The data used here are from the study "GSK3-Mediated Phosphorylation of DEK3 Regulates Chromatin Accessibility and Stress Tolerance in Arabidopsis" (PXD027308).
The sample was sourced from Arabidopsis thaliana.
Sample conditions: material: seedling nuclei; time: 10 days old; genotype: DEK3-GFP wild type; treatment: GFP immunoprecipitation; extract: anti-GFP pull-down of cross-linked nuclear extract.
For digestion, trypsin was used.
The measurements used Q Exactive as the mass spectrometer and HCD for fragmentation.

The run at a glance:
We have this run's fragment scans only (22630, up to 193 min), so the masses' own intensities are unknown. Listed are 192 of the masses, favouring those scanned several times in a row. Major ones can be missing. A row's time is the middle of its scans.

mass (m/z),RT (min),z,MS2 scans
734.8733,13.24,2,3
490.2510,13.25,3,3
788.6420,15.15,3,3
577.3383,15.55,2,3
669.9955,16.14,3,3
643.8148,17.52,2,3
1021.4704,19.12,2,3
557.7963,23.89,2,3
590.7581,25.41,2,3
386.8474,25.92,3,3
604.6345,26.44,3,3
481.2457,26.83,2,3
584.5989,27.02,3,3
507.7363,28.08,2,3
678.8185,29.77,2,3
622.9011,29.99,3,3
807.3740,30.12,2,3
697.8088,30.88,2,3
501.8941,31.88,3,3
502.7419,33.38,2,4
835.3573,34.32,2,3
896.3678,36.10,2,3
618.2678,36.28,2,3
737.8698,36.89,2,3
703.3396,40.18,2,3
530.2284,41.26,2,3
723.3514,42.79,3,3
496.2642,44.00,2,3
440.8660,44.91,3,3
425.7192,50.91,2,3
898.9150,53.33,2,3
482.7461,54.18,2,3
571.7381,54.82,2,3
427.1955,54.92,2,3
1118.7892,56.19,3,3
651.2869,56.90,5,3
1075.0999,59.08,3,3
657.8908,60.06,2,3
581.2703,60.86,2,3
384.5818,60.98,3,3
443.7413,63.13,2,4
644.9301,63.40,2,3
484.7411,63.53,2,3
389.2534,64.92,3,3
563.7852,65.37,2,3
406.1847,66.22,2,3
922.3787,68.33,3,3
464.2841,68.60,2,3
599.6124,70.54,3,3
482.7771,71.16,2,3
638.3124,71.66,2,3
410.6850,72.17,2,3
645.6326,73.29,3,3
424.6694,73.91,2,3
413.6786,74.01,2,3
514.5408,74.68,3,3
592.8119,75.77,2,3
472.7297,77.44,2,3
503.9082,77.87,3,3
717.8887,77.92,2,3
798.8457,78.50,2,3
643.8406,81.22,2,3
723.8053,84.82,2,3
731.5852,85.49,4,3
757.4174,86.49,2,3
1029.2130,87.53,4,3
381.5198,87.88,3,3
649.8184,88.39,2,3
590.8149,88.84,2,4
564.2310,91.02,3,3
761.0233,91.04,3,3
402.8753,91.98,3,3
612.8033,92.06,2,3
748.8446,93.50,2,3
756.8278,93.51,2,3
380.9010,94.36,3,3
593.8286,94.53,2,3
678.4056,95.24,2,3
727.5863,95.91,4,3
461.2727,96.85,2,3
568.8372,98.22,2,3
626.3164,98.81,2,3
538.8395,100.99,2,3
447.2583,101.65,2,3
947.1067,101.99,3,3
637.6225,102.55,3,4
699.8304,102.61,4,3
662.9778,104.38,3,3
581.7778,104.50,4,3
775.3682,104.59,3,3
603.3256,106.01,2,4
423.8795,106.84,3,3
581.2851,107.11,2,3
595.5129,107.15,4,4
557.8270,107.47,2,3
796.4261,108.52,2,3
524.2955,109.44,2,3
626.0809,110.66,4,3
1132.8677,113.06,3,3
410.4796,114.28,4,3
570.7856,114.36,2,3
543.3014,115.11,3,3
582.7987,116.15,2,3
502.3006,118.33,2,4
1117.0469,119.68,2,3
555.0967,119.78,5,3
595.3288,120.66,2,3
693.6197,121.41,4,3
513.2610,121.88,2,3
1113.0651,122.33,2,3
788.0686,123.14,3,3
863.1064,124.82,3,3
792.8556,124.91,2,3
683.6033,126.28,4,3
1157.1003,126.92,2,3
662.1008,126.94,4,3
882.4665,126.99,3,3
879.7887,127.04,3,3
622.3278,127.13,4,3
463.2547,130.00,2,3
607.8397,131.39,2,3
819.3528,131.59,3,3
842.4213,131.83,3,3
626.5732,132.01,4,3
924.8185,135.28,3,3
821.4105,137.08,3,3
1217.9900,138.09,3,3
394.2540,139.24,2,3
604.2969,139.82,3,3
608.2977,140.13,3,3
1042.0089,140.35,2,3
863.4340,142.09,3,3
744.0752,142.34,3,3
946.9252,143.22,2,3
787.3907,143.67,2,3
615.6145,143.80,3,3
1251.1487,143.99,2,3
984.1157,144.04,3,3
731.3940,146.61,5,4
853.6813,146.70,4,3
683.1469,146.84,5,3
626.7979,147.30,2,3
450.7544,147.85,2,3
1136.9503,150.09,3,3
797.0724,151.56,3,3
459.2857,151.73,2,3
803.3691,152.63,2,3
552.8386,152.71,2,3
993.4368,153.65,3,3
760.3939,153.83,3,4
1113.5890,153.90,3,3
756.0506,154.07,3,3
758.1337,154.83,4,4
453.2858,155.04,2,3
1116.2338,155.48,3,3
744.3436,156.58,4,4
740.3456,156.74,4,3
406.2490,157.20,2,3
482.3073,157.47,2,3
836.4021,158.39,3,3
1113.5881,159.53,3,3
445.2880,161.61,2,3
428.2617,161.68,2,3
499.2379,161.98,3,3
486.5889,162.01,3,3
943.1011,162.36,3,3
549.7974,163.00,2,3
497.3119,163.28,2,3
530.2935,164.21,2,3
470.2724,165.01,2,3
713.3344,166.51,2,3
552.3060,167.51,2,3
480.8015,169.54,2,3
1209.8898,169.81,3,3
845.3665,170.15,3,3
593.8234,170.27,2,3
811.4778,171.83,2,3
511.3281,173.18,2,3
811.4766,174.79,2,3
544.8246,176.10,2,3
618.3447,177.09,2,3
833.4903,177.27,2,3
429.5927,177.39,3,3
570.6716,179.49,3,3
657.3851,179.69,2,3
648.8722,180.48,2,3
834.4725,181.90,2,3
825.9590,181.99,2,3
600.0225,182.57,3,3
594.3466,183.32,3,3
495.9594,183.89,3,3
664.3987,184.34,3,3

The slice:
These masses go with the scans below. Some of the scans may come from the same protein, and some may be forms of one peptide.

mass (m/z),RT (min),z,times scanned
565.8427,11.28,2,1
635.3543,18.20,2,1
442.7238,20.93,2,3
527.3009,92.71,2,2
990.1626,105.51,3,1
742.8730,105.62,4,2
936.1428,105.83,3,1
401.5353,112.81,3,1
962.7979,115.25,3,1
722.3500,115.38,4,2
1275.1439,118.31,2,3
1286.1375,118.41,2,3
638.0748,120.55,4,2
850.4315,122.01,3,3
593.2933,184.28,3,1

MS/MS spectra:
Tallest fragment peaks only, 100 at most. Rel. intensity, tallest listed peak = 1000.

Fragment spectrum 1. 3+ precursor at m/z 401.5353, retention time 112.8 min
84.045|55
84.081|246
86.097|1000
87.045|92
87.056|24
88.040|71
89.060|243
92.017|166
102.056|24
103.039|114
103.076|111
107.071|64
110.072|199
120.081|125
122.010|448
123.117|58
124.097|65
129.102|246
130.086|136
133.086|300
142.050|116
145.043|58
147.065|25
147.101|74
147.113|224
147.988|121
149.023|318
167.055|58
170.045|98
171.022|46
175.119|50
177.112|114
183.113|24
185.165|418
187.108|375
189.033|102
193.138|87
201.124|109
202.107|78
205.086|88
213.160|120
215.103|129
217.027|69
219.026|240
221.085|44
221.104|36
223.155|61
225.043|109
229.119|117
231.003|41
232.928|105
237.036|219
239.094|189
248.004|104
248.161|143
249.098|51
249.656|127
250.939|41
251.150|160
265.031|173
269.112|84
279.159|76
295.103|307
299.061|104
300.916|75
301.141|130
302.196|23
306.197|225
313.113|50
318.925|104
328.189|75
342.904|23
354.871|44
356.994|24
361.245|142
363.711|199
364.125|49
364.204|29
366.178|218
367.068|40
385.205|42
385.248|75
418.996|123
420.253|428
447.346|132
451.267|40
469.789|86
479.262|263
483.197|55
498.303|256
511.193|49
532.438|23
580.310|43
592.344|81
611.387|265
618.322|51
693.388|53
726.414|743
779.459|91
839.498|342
Best candidate: C[+45.9877]DVLDIHITK
Confidence: probable
Runners-up: nothing close
From: DEK domain-containing chromatin-associated protein 3 (DEK3, Q9SUA1)
Fragment matches: 84.081 imm K-NH3 | 86.097 imm L/I | 88.040 imm D | 110.072 imm H | 122.010 a1 | 129.102 y1-H2O | 130.086 y1-NH3 | 147.113 y1 | 237.036 a2 | 248.161 y2 | 249.656 y4++ | 265.031 b2 | 306.197 y5++ | 328.189 int DVL | 361.245 y3 | 363.711 y6++ | 366.178 int DIH | 420.253 y7++ | 469.789 y8++ | 479.262 int LDIH | 498.303 y4 | 611.387 y5 | 726.414 y6 | 839.498 y7

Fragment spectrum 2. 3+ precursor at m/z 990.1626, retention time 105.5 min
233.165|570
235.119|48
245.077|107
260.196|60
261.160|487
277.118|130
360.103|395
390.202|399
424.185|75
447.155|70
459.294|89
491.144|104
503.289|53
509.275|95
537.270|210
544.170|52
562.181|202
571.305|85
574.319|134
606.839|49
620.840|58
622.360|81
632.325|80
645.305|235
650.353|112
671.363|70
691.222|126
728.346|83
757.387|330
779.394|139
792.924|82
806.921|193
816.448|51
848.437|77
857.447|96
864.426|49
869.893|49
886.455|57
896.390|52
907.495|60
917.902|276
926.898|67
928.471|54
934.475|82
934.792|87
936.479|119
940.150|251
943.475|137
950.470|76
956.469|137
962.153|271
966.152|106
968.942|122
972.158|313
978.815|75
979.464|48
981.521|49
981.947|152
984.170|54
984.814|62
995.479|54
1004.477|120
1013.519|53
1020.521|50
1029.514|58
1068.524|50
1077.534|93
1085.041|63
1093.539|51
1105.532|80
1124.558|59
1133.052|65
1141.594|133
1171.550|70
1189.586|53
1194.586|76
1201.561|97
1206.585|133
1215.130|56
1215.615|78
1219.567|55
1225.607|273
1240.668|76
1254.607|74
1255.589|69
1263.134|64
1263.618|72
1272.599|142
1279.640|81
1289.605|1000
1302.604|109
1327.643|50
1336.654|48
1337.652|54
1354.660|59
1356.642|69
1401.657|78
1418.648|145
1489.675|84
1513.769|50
Best candidate: LFEFLEKPHVTGDVTGDTTVSEK[+162.0528]EK
Confidence: likely
Runners-up: LFEFLEKPHVTGDVTGDTTVSEKEK[+162.0528] [unlikely]
Same sequence; the site is what is uncertain.
From: DEK domain-containing chromatin-associated protein 3 (DEK3, Q9SUA1)
Fragment matches (best match): 233.165 a2 | 261.160 b2 | 390.202 b3 | 424.185 int FEF | 509.275 a4 | 537.270 b4 | 571.305 b9++ | 620.840 b10++ | 622.360 a5 | 650.353 b5 | 671.363 b11++ | 757.387 b13++ | 779.394 b6 | 806.921 b14++ | 848.437 b15-H2O++ | 857.447 b15++ | 864.426 y6-NH3 | 907.495 b7 | 943.475 b17++ | 1085.041 b20-H2O++ | 1141.594 b9 | 1240.668 b10 | 1255.589 y10 | 1354.660 y23++ | 1356.642 y11 | 1513.769 b13

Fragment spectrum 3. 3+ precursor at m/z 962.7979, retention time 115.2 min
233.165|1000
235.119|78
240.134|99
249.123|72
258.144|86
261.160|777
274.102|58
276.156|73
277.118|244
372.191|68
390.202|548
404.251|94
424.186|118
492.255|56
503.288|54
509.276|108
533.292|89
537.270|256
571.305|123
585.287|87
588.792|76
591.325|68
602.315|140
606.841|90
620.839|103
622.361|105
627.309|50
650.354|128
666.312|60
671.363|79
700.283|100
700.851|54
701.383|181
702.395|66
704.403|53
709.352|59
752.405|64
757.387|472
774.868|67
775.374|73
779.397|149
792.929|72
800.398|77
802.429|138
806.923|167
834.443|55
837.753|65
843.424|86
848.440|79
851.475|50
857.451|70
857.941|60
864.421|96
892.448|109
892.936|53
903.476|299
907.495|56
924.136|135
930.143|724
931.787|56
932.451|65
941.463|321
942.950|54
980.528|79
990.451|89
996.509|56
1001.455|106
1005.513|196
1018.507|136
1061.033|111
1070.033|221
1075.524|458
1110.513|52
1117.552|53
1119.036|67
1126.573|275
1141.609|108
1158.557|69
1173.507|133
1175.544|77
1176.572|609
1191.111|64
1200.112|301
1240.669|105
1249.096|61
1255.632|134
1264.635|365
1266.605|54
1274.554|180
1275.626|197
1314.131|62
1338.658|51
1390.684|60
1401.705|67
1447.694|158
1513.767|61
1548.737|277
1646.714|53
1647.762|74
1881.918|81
Best candidate: LFEFLEKPHVTGDVTGDTTVS[+79.9663]EKEK
Confidence: confident
Runners-up: nothing close
From: DEK domain-containing chromatin-associated protein 3 (DEK3, Q9SUA1)
Fragment matches: 233.165 a2 | 235.119 int PH | 249.123 int FE-CO | 258.144 y2-H2O | 261.160 b2 | 274.102 int TGD | 276.156 y2 | 277.118 int FE | 372.191 b3-H2O | 390.202 b3 | 404.251 y3 | 424.186 int FEF | 492.255 int EKPH | 509.276 a4 | 533.292 y4 | 537.270 b4 | 571.305 b9++ | 588.792 y11-H3PO4++ | 602.315 y5-H3PO4 | 620.839 b10++ | 622.361 a5 | 650.354 b5 | 671.363 b11++ | 701.383 y6-H3PO4 | 757.387 b13++ | 774.868 y15-H3PO4++ | 775.374 y15-H3PO4++ isotope | 779.397 b6 | 802.429 y7-H3PO4 | 806.923 b14++ | 848.440 b15-H2O++ | 857.451 b15++ | 892.936 y17-H3PO4++ | 903.476 y8-H3PO4 | 907.495 b7 | 930.143 parent-H3PO4+++ | 941.463 y18-H3PO4++ | 990.451 y18++ | 1001.455 y8 | 1005.513 y19-H3PO4++ | 1018.507 y9-H3PO4 | 1070.033 y20-H3PO4++ | 1075.524 y10-H3PO4 | 1110.513 y20-NH3++ | 1126.573 y21-H3PO4++ | 1141.609 b9 | 1173.507 y10 | 1176.572 y11-H3PO4 | 1200.112 y22-H3PO4++ | 1240.669 b10 | 1249.096 y22++ | 1264.635 y23-H3PO4++ | 1274.554 y11 | 1447.694 y14-H3PO4 | 1513.767 b13 | 1548.737 y15-H3PO4 | 1646.714 y15 | 1881.918 y18-H3PO4

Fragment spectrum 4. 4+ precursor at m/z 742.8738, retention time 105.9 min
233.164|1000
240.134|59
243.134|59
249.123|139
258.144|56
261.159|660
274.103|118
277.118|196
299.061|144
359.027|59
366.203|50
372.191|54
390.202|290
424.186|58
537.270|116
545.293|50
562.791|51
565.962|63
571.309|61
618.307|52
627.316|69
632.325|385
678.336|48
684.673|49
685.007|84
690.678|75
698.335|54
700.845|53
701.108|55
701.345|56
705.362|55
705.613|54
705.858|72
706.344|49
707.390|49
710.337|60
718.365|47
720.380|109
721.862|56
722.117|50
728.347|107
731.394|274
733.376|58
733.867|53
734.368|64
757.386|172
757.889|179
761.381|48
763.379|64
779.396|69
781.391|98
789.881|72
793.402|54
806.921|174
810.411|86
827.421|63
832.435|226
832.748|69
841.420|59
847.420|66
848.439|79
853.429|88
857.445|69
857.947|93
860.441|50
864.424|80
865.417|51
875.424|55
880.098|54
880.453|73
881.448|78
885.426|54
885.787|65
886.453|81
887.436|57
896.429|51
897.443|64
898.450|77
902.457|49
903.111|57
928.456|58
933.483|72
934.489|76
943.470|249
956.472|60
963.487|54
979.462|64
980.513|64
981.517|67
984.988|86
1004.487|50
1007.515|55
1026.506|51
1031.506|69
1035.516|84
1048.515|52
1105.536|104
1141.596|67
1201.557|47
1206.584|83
Compared with scan 3, this peptide measures about 82.09 Da heavier. Recurring here: that scan's b3, b4, b6, b9, b9++, b13++, b14++ and b15++.
Best candidate: LFEFLEKPHVTGDVTGDTTVSEK[+162.0528]EK
Confidence: probable
Runners-up: nothing close
From: DEK domain-containing chromatin-associated protein 3 (DEK3, Q9SUA1)
Fragment matches: 233.164 a2 | 258.144 y2-H2O | 261.159 b2 | 274.103 int TGD | 372.191 b3-H2O | 390.202 b3 | 424.186 int FEF | 537.270 b4 | 562.791 b9-NH3++ | 571.309 b9++ | 757.386 b13++ | 757.889 b13++ isotope | 761.381 b6-H2O | 779.396 b6 | 806.921 b14++ | 848.439 b15-H2O++ | 857.445 b15++ | 857.947 b15++ isotope | 864.424 y6-NH3 | 881.448 y6 | 898.450 b23+++ | 943.470 b17++ | 984.988 b18-H2O++ | 1035.516 b19-H2O++ | 1141.596 b9

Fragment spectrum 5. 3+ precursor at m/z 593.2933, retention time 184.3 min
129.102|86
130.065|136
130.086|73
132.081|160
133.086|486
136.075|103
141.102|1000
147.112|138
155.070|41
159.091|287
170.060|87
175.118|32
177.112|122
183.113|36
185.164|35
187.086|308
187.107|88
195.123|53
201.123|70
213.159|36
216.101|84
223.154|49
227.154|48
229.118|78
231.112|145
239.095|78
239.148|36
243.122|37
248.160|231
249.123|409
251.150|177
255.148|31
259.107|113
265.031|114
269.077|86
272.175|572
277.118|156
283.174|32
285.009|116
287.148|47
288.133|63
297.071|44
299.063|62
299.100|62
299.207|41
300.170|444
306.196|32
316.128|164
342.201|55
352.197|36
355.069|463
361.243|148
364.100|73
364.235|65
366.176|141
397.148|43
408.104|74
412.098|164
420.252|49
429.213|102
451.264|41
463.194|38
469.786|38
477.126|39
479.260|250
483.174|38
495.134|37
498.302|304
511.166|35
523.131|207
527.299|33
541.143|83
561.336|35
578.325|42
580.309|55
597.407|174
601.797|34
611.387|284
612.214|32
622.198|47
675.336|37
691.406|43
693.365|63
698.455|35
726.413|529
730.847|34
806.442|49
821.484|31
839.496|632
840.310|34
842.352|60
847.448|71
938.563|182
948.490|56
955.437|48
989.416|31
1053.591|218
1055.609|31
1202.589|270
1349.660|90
Relative to scan 1, the neutral mass is about 575.27 Da heavier. The peaks in common include that scan's y3, y4, y5, y5++, y6, y7, y7++ and y8++. Shifted by that mass: that scan's b2 to 840.310 (b6 here).
Best candidate: LWEFC[+45.9877]DVLDIHITK
Confidence: probable
Runners-up: nothing close
From: DEK domain-containing chromatin-associated protein 3 (DEK3, Q9SUA1)
Fragment matches: 129.102 y1-H2O | 130.086 y1-NH3 | 147.112 y1 | 159.091 imm W | 248.160 y2 | 272.175 a2 | 300.170 b2 | 306.196 y5++ | 342.201 int LDI | 352.197 int HIT | 361.243 y3 | 364.100 int C[+45.9877]DV | 364.235 int IHI | 366.176 int DIH | 412.098 int FC[+45.9877]D | 420.252 y7++ | 429.213 b3 | 463.194 int WEF | 469.786 y8++ | 479.260 int LDIH | 498.302 y4 | 511.166 int FC[+45.9877]DV | 527.299 y9++ | 541.143 int EFC[+45.9877]D | 601.797 y10++ | 611.387 y5 | 675.336 y11++ | 726.413 y6 | 730.847 y12-H2O++ | 821.484 y7-H2O | 839.496 y7 | 840.310 b6 | 938.563 y8 | 1053.591 y9 | 1202.589 y10 | 1349.660 y11

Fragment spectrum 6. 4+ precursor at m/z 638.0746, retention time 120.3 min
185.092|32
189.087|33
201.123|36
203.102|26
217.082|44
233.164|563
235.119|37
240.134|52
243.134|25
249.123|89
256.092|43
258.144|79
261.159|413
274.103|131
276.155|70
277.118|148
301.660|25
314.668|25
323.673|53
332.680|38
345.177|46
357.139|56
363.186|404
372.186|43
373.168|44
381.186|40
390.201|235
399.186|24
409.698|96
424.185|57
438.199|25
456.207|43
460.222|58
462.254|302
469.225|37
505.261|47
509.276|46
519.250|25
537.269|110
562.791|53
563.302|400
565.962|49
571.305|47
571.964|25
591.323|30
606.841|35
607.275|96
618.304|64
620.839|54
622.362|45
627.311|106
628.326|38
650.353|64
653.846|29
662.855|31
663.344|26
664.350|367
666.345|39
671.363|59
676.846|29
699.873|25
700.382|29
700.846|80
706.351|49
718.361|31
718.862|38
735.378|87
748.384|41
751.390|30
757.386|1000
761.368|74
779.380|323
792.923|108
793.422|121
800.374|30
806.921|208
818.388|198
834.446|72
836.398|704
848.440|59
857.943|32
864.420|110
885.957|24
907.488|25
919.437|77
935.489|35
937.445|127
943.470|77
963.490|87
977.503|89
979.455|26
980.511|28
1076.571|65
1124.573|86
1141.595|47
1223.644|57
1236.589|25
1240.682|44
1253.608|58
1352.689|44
Relative to scan 3, the neutral mass is about 337.10 Da lighter. Recurring here: scan 3's b7, b9, b9++, b10++, b11++, b13++, b14++ and y2. Moved by the same mass: scan 3's y8 to 664.350 (y6 here), y10 to 836.398 (y8 here), y11 to 937.445 (y9 here).
Best candidate: LFEFLEKPHVTGDVTGDTTVSEK
Confidence: confident
Runners-up: nothing close
From: DEK domain-containing chromatin-associated protein 3 (DEK3, Q9SUA1)
Fragment matches: 185.092 int TT-H2O | 189.087 int DT-CO | 201.123 int VT | 203.102 int TT | 217.082 int DT | 233.164 a2 | 235.119 int PH | 243.134 int LE | 249.123 int FE-CO | 256.092 int TGD-H2O | 258.144 y2-H2O | 261.159 b2 | 274.103 int TGD | 276.155 y2 | 277.118 int FE | 323.673 y6-H2O++ | 332.680 y6++ | 345.177 y3-H2O | 363.186 y3 | 373.168 int VTGD | 381.186 y7-H2O++ | 390.201 b3 | 409.698 y8-H2O++ | 424.185 int FEF | 460.222 y9-H2O++ | 462.254 y4 | 469.225 y9++ | 505.261 b13+++ | 509.276 a4 | 537.269 b4 | 562.791 b9-NH3++ | 563.302 y5 | 571.305 b9++ | 571.964 b15+++ | 620.839 b10++ | 622.362 a5 | 650.353 b5 | 662.855 b11-NH3++ | 664.350 y6 | 671.363 b11++ | 699.873 b12++ | 748.384 b13-H2O++ | 757.386 b13++ | 761.368 y7-H2O | 779.380 y7 | 806.921 b14++ | 818.388 y8-H2O | 836.398 y8 | 848.440 b15-H2O++ | 885.957 b16++ | 907.488 b7 | 919.437 y9-H2O | 937.445 y9 | 943.470 b17++ | 1124.573 b9-NH3 | 1141.595 b9 | 1223.644 b10-NH3

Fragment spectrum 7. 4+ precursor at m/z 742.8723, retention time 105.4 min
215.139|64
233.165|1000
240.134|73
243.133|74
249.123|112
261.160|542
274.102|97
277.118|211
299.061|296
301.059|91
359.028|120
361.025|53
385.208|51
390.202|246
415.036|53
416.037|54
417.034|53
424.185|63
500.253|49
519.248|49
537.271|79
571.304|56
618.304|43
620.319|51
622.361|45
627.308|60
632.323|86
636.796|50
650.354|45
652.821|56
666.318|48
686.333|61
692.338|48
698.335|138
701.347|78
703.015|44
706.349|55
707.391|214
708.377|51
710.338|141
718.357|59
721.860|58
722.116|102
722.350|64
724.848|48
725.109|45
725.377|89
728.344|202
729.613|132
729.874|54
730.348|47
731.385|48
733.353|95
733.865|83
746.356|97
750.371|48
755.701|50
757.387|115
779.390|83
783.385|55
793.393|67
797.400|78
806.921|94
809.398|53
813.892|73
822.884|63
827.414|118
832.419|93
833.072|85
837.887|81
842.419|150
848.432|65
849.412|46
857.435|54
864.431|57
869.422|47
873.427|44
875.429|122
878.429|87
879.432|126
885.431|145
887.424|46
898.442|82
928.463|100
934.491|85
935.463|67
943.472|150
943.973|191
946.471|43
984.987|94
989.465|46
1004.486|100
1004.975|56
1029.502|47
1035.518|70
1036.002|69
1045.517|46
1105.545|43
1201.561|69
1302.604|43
The same neutral mass and time as scan 4, whose b4, b6, b9++, b13++, b14++, b15++, b17++ and b23+++ recur. So it is probably the same peptide, although on its own this scan gives no match.
Best candidate: no confident match

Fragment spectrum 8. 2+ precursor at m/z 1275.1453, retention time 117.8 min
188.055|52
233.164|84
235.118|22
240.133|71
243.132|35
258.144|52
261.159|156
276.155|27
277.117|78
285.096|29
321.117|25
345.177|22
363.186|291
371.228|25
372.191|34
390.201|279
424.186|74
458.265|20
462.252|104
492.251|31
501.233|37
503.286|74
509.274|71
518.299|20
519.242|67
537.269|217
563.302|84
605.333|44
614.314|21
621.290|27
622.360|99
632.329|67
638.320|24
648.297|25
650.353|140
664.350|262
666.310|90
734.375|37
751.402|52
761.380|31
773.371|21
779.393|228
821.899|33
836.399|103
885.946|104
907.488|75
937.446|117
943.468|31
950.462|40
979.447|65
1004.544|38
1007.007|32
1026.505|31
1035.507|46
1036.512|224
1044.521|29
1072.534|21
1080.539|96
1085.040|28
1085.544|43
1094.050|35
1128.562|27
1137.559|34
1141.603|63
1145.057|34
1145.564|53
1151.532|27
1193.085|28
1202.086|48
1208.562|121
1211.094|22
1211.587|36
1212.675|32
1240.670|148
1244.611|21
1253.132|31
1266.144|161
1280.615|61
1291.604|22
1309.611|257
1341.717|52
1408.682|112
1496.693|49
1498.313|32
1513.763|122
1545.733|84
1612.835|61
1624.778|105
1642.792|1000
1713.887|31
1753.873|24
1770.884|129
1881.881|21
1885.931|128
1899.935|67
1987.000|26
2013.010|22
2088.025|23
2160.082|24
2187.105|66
The same neutral mass as scan 6, in a different charge state, but 2 min earlier. Shared peaks include scan 6's b17++, y2, y3, y4, y5, y6, y8 and y9.
Best candidate: LFEFLEKPHVTGDVTGDTTVSEK
Confidence: confident
Runners-up: nothing close
From: DEK domain-containing chromatin-associated protein 3 (DEK3, Q9SUA1)
Fragment matches: 233.164 a2 | 235.118 int PH | 243.132 int LE | 258.144 y2-H2O | 261.159 b2 | 276.155 y2 | 277.117 int FE | 345.177 y3-H2O | 363.186 y3 | 371.228 int LEK | 372.191 b3-H2O | 390.201 b3 | 424.186 int FEF | 462.252 y4 | 509.274 a4 | 518.299 int FLEK | 519.242 int EFLE | 537.269 b4 | 563.302 y5 | 622.360 a5 | 650.353 b5 | 664.350 y6 | 751.402 a6 | 761.380 b6-H2O | 773.371 y15++ | 779.393 b6 | 821.899 y16++ | 836.399 y8 | 885.946 b16++ | 907.488 b7 | 937.446 y9 | 943.468 b17++ | 950.462 y18++ | 1004.544 b8 | 1007.007 y19++ | 1035.507 b19-H2O++ | 1036.512 y10 | 1044.521 b19++ | 1080.539 y20++ | 1085.040 b20-H2O++ | 1085.544 b20-NH3++ | 1094.050 b20++ | 1128.562 b21-H2O++ | 1137.559 b21++ | 1141.603 b9 | 1145.057 y21++ | 1145.564 y21++ isotope | 1151.532 y11 | 1193.085 b22-H2O++ | 1202.086 b22++ | 1208.562 y12 | 1212.675 a10 | 1240.670 b10 | 1266.144 parent-H2O++ | 1291.604 y13-H2O | 1309.611 y13 | 1341.717 b11 | 1408.682 y14 | 1513.763 b13 | 1545.733 y15 | 1612.835 b14 | 1624.778 y16-H2O | 1642.792 y16 | 1713.887 b15 | 1753.873 b16-NH3 | 1770.884 b16 | 1885.931 b17 | 1899.935 y18 | 2013.010 y19 | 2088.025 b19 | 2160.082 y20 | 2187.105 b20

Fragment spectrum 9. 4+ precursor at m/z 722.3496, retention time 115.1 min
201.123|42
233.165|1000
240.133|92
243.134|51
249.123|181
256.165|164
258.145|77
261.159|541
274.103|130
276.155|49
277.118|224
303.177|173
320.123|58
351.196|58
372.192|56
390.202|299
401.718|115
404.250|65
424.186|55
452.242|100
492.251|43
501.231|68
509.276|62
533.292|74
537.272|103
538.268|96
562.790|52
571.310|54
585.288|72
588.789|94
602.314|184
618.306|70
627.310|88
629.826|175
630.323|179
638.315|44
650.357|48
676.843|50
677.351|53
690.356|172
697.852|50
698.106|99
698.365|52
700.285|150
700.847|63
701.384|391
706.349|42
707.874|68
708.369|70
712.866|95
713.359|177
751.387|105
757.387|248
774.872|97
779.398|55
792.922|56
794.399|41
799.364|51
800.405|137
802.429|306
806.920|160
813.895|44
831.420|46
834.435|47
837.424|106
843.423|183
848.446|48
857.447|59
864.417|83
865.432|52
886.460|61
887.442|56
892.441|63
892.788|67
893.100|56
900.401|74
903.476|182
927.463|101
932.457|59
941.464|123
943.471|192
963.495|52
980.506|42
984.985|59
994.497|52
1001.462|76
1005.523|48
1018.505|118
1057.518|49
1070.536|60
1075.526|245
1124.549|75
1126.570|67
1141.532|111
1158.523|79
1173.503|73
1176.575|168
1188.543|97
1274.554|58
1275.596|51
Same neutral mass as scan 3, at another charge and at about the same time. Recurring here: that scan's b14++, b15++, y2, y3, y4, y8, y10 and y11.
Best candidate: LFEFLEKPHVTGDVTGDTTVS[+79.9663]EKEK
Confidence: confident
Runners-up: nothing close
From: DEK domain-containing chromatin-associated protein 3 (DEK3, Q9SUA1)
Fragment matches: 201.123 int VT | 233.165 a2 | 243.134 int LE | 249.123 int FE-CO | 258.145 y2-H2O | 261.159 b2 | 274.103 int TGD | 276.155 y2 | 277.118 int FE | 351.196 y6-H3PO4++ | 372.192 b3-H2O | 390.202 b3 | 401.718 y7-H3PO4++ | 404.250 y3 | 424.186 int FEF | 452.242 y8-H3PO4++ | 501.231 y8++ | 509.276 a4 | 533.292 y4 | 537.272 b4 | 538.268 y10-H3PO4++ | 562.790 b9-NH3++ | 571.310 b9++ | 588.789 y11-H3PO4++ | 602.314 y5-H3PO4 | 650.357 b5 | 697.852 parent-H3PO4++++ | 698.106 parent-H3PO4++++ isotope | 700.285 y5 | 701.384 y6-H3PO4 | 757.387 b13++ | 774.872 y15-H3PO4++ | 779.398 b6 | 799.364 y6 | 802.429 y7-H3PO4 | 806.920 b14++ | 848.446 b15-H2O++ | 857.447 b15++ | 900.401 y7 | 903.476 y8-H3PO4 | 941.464 y18-H3PO4++ | 943.471 b17++ | 984.985 b18-H2O++ | 1001.462 y8 | 1005.523 y19-H3PO4++ | 1018.505 y9-H3PO4 | 1075.526 y10-H3PO4 | 1126.570 y21-H3PO4++ | 1173.503 y10 | 1176.575 y11-H3PO4 | 1274.554 y11

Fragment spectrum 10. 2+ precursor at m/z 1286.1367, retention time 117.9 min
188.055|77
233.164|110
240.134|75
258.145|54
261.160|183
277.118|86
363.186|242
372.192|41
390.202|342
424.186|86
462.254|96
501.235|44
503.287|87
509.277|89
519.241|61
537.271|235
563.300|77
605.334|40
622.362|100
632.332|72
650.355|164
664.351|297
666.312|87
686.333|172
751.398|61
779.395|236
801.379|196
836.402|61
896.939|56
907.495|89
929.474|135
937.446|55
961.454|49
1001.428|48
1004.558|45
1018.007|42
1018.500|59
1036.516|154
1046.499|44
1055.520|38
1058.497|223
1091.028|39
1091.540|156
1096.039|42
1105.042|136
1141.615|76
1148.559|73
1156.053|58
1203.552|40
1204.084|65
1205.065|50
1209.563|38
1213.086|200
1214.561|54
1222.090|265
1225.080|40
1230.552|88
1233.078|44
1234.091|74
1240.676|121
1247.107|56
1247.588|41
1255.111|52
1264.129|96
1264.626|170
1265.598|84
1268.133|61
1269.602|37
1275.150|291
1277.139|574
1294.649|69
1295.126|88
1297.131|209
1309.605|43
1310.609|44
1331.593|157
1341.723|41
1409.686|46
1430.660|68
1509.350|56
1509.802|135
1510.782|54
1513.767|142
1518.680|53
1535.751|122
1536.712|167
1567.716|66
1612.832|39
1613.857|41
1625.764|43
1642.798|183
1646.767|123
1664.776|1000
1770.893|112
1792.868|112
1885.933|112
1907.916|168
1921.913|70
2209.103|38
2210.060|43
Compared with scan 8, the neutral mass is about 21.98 Da heavier. The peaks in common include that scan's b11, y3, y4, y5, y6, y8, y9 and y10. Shifted by that mass, divided by the ion's charge: that scan's b13 to 1535.751, b16 to 1792.868, b16++ to 896.939, b17 to 1907.916, b19++ to 1055.520.
Best candidate: LFEFLEKPHVTGDVTGDTTVSEK with a sodium ion in place of a proton (+21.982 Da); the site is not settled
Confidence: probable
Runners-up: nothing close
From: DEK domain-containing chromatin-associated protein 3 (DEK3, Q9SUA1)
Fragment matches: 233.164 a2 | 258.145 y2-H2O | 261.160 b2 | 277.118 int FE | 363.186 y3 | 372.192 b3-H2O | 390.202 b3 | 424.186 int FEF | 462.254 y4 | 509.277 a4 | 519.241 int EFLE | 537.271 b4 | 563.300 y5 | 622.362 a5 | 650.355 b5 | 664.351 y6 | 666.312 y13++ | 751.398 a6 | 779.395 b6 | 836.402 y8 | 896.939 b16++ | 907.495 b7 | 937.446 y9 | 961.454 y18++ | 1004.558 b8 | 1018.007 y19++ | 1018.500 y10-H2O | 1036.516 y10 | 1046.499 b19-H2O++ | 1055.520 b19++ | 1091.540 y20++ | 1096.039 b20-H2O++ | 1105.042 b20++ | 1141.615 b9 | 1148.559 b21++ | 1156.053 y21++ | 1204.084 b22-H2O++ | 1213.086 b22++ | 1230.552 y12 | 1240.676 b10 | 1277.139 parent-H2O++ | 1331.593 y13 | 1341.723 b11 | 1430.660 y14 | 1535.751 b13 | 1567.716 y15 | 1646.767 y16-H2O | 1664.776 y16 | 1792.868 b16 | 1907.916 b17 | 1921.913 y18 | 2209.103 b20

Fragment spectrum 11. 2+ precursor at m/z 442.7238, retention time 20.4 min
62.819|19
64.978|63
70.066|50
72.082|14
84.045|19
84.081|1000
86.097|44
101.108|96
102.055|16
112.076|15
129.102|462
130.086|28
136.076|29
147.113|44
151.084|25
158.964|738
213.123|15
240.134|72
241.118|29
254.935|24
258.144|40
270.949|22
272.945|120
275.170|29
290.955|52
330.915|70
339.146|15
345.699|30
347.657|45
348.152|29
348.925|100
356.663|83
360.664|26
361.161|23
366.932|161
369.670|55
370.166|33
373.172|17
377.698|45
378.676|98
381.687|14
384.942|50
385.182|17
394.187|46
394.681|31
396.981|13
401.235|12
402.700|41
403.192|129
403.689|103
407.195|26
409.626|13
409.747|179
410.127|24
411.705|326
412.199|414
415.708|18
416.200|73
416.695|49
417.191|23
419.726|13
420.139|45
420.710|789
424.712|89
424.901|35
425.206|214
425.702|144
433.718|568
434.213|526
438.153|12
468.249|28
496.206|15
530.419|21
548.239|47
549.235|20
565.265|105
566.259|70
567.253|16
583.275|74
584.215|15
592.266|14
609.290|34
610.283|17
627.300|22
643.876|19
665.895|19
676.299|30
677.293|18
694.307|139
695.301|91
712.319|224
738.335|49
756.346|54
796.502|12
Best candidate: not identified

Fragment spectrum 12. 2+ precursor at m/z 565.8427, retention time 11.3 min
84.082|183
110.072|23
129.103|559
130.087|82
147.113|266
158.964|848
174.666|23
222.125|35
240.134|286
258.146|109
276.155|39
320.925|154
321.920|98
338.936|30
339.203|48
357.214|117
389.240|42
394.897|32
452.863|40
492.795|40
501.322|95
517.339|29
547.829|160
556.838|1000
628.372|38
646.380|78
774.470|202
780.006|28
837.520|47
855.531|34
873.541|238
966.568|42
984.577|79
Best candidate: EKVKEKLEK
Confidence: confident
Runners-up: nothing close
From: DEK domain-containing chromatin-associated protein 3 (DEK3, Q9SUA1)
Fragment matches: 84.082 imm K-NH3 | 129.103 y1-H2O | 130.087 y1-NH3 | 147.113 y1 | 240.134 b2-H2O | 258.146 b2 | 276.155 y2 | 339.203 b3-H2O | 357.214 b3 | 389.240 y3 | 492.795 b8++ | 501.322 y8++ | 517.339 y4 | 556.838 parent-H2O++ | 628.372 y5-H2O | 646.380 y5 | 774.470 y6 | 837.520 b7-H2O | 855.531 b7 | 873.541 y7 | 966.568 b8-H2O | 984.577 b8

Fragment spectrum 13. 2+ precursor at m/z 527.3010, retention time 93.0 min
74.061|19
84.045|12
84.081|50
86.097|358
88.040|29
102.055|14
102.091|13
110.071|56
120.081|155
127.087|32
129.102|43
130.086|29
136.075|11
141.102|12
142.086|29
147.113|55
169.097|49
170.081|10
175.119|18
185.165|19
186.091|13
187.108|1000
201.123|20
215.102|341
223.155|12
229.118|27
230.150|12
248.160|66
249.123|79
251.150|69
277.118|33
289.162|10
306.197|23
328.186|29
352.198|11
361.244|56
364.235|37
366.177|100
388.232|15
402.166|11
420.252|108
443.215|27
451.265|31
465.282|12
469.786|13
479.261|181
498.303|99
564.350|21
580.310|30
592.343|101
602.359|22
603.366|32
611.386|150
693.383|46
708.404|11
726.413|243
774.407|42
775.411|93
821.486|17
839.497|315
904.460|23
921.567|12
Compared with scan 1, the neutral mass is about 149.00 Da lighter. Shared peaks include scan 1's y3, y4, y5, y5++, y6, y7, y7++ and y8++.
Best candidate: DVLDIHITK
Confidence: confident
Runners-up: nothing close
From: DEK domain-containing chromatin-associated protein 3 (DEK3, Q9SUA1)
Fragment matches: 74.061 imm T | 84.081 imm K-NH3 | 86.097 imm L/I | 88.040 a1 | 110.071 imm H | 129.102 y1-H2O | 130.086 y1-NH3 | 147.113 y1 | 187.108 a2 | 201.123 int LD-CO | 215.102 b2 | 223.155 int IH-CO | 229.118 int LD | 230.150 y2-H2O | 248.160 y2 | 251.150 int IH | 306.197 y5++ | 328.186 b3 | 352.198 int HIT | 361.244 y3 | 364.235 int IHI | 366.177 int DIH | 420.252 y7++ | 443.215 b4 | 465.282 int IHIT | 469.786 y8++ | 479.261 int LDIH | 498.303 y4 | 611.386 y5 | 708.404 y6-H2O | 726.413 y6 | 821.486 y7-H2O | 839.497 y7

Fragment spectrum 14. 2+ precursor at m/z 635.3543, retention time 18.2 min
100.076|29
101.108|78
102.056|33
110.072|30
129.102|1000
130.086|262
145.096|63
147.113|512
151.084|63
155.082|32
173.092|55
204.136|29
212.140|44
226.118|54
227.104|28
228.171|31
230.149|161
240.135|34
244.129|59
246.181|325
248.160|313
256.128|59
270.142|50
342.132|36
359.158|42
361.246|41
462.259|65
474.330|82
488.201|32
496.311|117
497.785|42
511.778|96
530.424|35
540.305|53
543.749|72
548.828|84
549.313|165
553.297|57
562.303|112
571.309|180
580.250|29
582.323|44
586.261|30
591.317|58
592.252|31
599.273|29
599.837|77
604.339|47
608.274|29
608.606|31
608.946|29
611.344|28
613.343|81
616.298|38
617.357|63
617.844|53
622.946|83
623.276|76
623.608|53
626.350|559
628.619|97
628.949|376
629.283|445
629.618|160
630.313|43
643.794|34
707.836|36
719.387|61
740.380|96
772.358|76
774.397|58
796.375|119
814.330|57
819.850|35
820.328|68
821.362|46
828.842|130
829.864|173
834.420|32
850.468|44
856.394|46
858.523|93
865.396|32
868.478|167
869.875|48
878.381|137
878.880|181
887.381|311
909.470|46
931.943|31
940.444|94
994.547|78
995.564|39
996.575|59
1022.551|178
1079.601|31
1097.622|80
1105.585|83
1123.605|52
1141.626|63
Best candidate: ATTKKEDIITK with a sodium ion in place of a proton (+21.982 Da) (unlocalised)
Confidence: probable
Runners-up: nothing close
From: DEK domain-containing chromatin-associated protein 3 (DEK3, Q9SUA1)
Fragment matches: 101.108 imm K | 102.056 imm E | 129.102 y1-H2O | 130.086 y1-NH3 | 145.096 a2 | 147.113 y1 | 155.082 b2-H2O | 173.092 b2 | 230.149 y2-H2O | 248.160 y2 | 256.128 b3-H2O | 361.246 y3 | 474.330 y4 | 511.778 b9++ | 540.305 y9-H2O++ | 549.313 y9++ | 553.297 b10-H2O++ | 562.303 b10++ | 591.317 y10-NH3++ | 599.837 y10++ | 611.344 y5 | 626.350 parent-H2O++ | 740.380 y6 | 796.375 b7 | 850.468 y7-H2O | 868.478 y7 | 909.470 b8 | 996.575 y8 | 1022.551 b9 | 1079.601 y9-H2O | 1097.622 y9 | 1105.585 b10-H2O | 1123.605 b10

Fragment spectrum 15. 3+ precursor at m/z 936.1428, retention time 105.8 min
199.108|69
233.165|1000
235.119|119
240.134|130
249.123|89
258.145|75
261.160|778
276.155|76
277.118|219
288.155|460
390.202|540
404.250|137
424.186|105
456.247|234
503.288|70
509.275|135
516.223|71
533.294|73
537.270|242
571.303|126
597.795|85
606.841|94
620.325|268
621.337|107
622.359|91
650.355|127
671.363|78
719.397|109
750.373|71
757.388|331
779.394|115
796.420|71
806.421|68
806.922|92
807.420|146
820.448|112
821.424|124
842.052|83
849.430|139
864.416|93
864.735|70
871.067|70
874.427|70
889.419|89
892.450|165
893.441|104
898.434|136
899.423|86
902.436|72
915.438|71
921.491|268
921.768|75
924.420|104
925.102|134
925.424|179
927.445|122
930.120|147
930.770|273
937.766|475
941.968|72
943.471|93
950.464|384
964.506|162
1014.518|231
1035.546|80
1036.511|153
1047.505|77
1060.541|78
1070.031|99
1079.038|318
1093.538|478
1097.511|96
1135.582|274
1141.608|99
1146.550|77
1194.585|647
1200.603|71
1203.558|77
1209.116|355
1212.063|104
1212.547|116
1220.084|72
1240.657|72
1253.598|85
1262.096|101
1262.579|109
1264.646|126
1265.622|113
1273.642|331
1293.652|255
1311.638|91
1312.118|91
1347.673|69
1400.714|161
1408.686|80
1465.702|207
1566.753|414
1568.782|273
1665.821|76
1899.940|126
Compared with scan 9, the neutral mass is about 79.96 Da lighter. Recurring here: that scan's b6, b9++, b13++, b14++, b17++, y2, y3 and y4. Moved by the same mass: that scan's y5 to 620.325, y6 to 719.397, y7 to 820.448, y8 to 921.491, y10 to 1093.538.
Best candidate: LFEFLEKPHVTGDVTGDTTVSEKEK
Confidence: confident
Runners-up: nothing close
From: DEK domain-containing chromatin-associated protein 3 (DEK3, Q9SUA1)
Fragment matches: 233.165 a2 | 235.119 int PH | 249.123 int FE-CO | 258.145 y2-H2O | 261.160 b2 | 276.155 y2 | 277.118 int FE | 288.155 int TVS | 390.202 b3 | 404.250 y3 | 424.186 int FEF | 509.275 a4 | 533.294 y4 | 537.270 b4 | 571.303 b9++ | 597.795 y11++ | 620.325 y5 | 622.359 a5 | 650.355 b5 | 671.363 b11++ | 719.397 y6 | 757.388 b13++ | 779.394 b6 | 806.922 b14++ | 807.420 b14++ isotope | 820.448 y7 | 849.430 y23+++ | 921.491 y8 | 943.471 b17++ | 950.464 y18++ | 1014.518 y19++ | 1036.511 y9 | 1070.031 y20-H2O++ | 1079.038 y20++ | 1093.538 y10 | 1135.582 y21++ | 1141.608 b9 | 1194.585 y11 | 1200.603 y22-NH3++ | 1209.116 y22++ | 1273.642 y23++ | 1293.652 y12 | 1408.686 y13 | 1465.702 y14 | 1566.753 y15 | 1665.821 y16 | 1899.940 y18

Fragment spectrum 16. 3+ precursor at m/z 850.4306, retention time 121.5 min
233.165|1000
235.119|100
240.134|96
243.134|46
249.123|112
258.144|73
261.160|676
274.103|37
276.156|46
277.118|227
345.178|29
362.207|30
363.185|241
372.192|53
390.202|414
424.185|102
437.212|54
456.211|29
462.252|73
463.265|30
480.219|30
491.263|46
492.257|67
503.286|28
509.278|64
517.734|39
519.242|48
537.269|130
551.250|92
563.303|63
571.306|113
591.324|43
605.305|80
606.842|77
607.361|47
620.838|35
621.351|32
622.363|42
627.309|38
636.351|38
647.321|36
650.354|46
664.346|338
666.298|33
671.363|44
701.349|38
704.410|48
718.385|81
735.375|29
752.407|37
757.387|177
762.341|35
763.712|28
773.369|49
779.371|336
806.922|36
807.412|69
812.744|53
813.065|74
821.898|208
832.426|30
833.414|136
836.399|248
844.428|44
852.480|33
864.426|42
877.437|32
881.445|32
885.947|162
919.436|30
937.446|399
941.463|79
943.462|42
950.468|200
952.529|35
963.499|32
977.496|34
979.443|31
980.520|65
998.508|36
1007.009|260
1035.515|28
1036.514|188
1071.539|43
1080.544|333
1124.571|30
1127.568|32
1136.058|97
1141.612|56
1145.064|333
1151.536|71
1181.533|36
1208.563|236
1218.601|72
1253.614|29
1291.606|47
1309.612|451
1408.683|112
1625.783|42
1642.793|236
The same neutral mass as scan 6, at another charge. The peaks in common include scan 6's y2, y3, y4, y5, y6, y7, y8 and y9.
Best candidate: LFEFLEKPHVTGDVTGDTTVSEK
Confidence: confident
Runners-up: nothing close
From: DEK domain-containing chromatin-associated protein 3 (DEK3, Q9SUA1)
Fragment matches: 233.165 a2 | 235.119 int PH | 243.134 int LE | 249.123 int FE-CO | 258.144 y2-H2O | 261.160 b2 | 274.103 int TGD | 276.156 y2 | 277.118 int FE | 345.178 y3-H2O | 362.207 a3 | 363.185 y3 | 372.192 b3-H2O | 390.202 b3 | 424.185 int FEF | 462.252 y4 | 492.257 int EKPH | 509.278 a4 | 519.242 int EFLE | 537.269 b4 | 563.303 y5 | 571.306 b9++ | 620.838 b10++ | 622.363 a5 | 647.321 y6-NH3 | 650.354 b5 | 664.346 y6 | 671.363 b11++ | 757.387 b13++ | 763.712 y21+++ | 773.369 y15++ | 779.371 y7 | 806.922 b14++ | 821.898 y16++ | 836.399 y8 | 844.428 parent-H2O+++ | 877.437 b16-NH3++ | 885.947 b16++ | 919.436 y9-H2O | 937.446 y9 | 941.463 y18-H2O++ | 943.462 b17++ | 950.468 y18++ | 1007.009 y19++ | 1035.515 b19-H2O++ | 1036.514 y10 | 1071.539 y20-H2O++ | 1080.544 y20++ | 1124.571 b9-NH3 | 1136.058 y21-H2O++ | 1141.612 b9 | 1145.064 y21++ | 1151.536 y11 | 1208.563 y12 | 1218.601 y22++ | 1291.606 y13-H2O | 1309.612 y13 | 1408.683 y14 | 1642.793 y16

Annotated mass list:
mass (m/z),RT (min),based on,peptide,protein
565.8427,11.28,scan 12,EKVKEKLEK,DEK3
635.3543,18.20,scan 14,ATTKKEDIITK with a sodium ion in place of a proton (+21.982 Da); the site is not settled,DEK3
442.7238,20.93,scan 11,unlabelled,-
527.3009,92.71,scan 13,DVLDIHITK,DEK3
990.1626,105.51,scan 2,LFEFLEKPHVTGDVTGDTTVSEK[+162.0528]EK (site uncertain),DEK3
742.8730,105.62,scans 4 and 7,LFEFLEKPHVTGDVTGDTTVSEK[+162.0528]EK,DEK3
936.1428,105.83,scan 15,LFEFLEKPHVTGDVTGDTTVSEKEK,DEK3
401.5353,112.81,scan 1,C[+45.9877]DVLDIHITK,DEK3
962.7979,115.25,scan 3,LFEFLEKPHVTGDVTGDTTVS[+79.9663]EKEK,DEK3
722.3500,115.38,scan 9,LFEFLEKPHVTGDVTGDTTVS[+79.9663]EKEK,DEK3
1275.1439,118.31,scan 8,LFEFLEKPHVTGDVTGDTTVSEK,DEK3
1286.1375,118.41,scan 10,"LFEFLEKPHVTGDVTGDTTVSEK and a sodium ion in place of a proton (+21.982 Da), position not fixed by the fragments",DEK3
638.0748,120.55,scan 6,LFEFLEKPHVTGDVTGDTTVSEK,DEK3
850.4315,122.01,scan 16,LFEFLEKPHVTGDVTGDTTVSEK,DEK3
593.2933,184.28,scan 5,LWEFC[+45.9877]DVLDIHITK,DEK3

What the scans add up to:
- Scans 1, 2, 3, 4, 5, 6, 8, 9, 10, 12, 13, 14, 15 and 16: 7 peptides of DEK domain-containing chromatin-associated protein 3 (DEK3, Q9SUA1). These scans cover residues 409-417 and 423-472 of its 763 residues.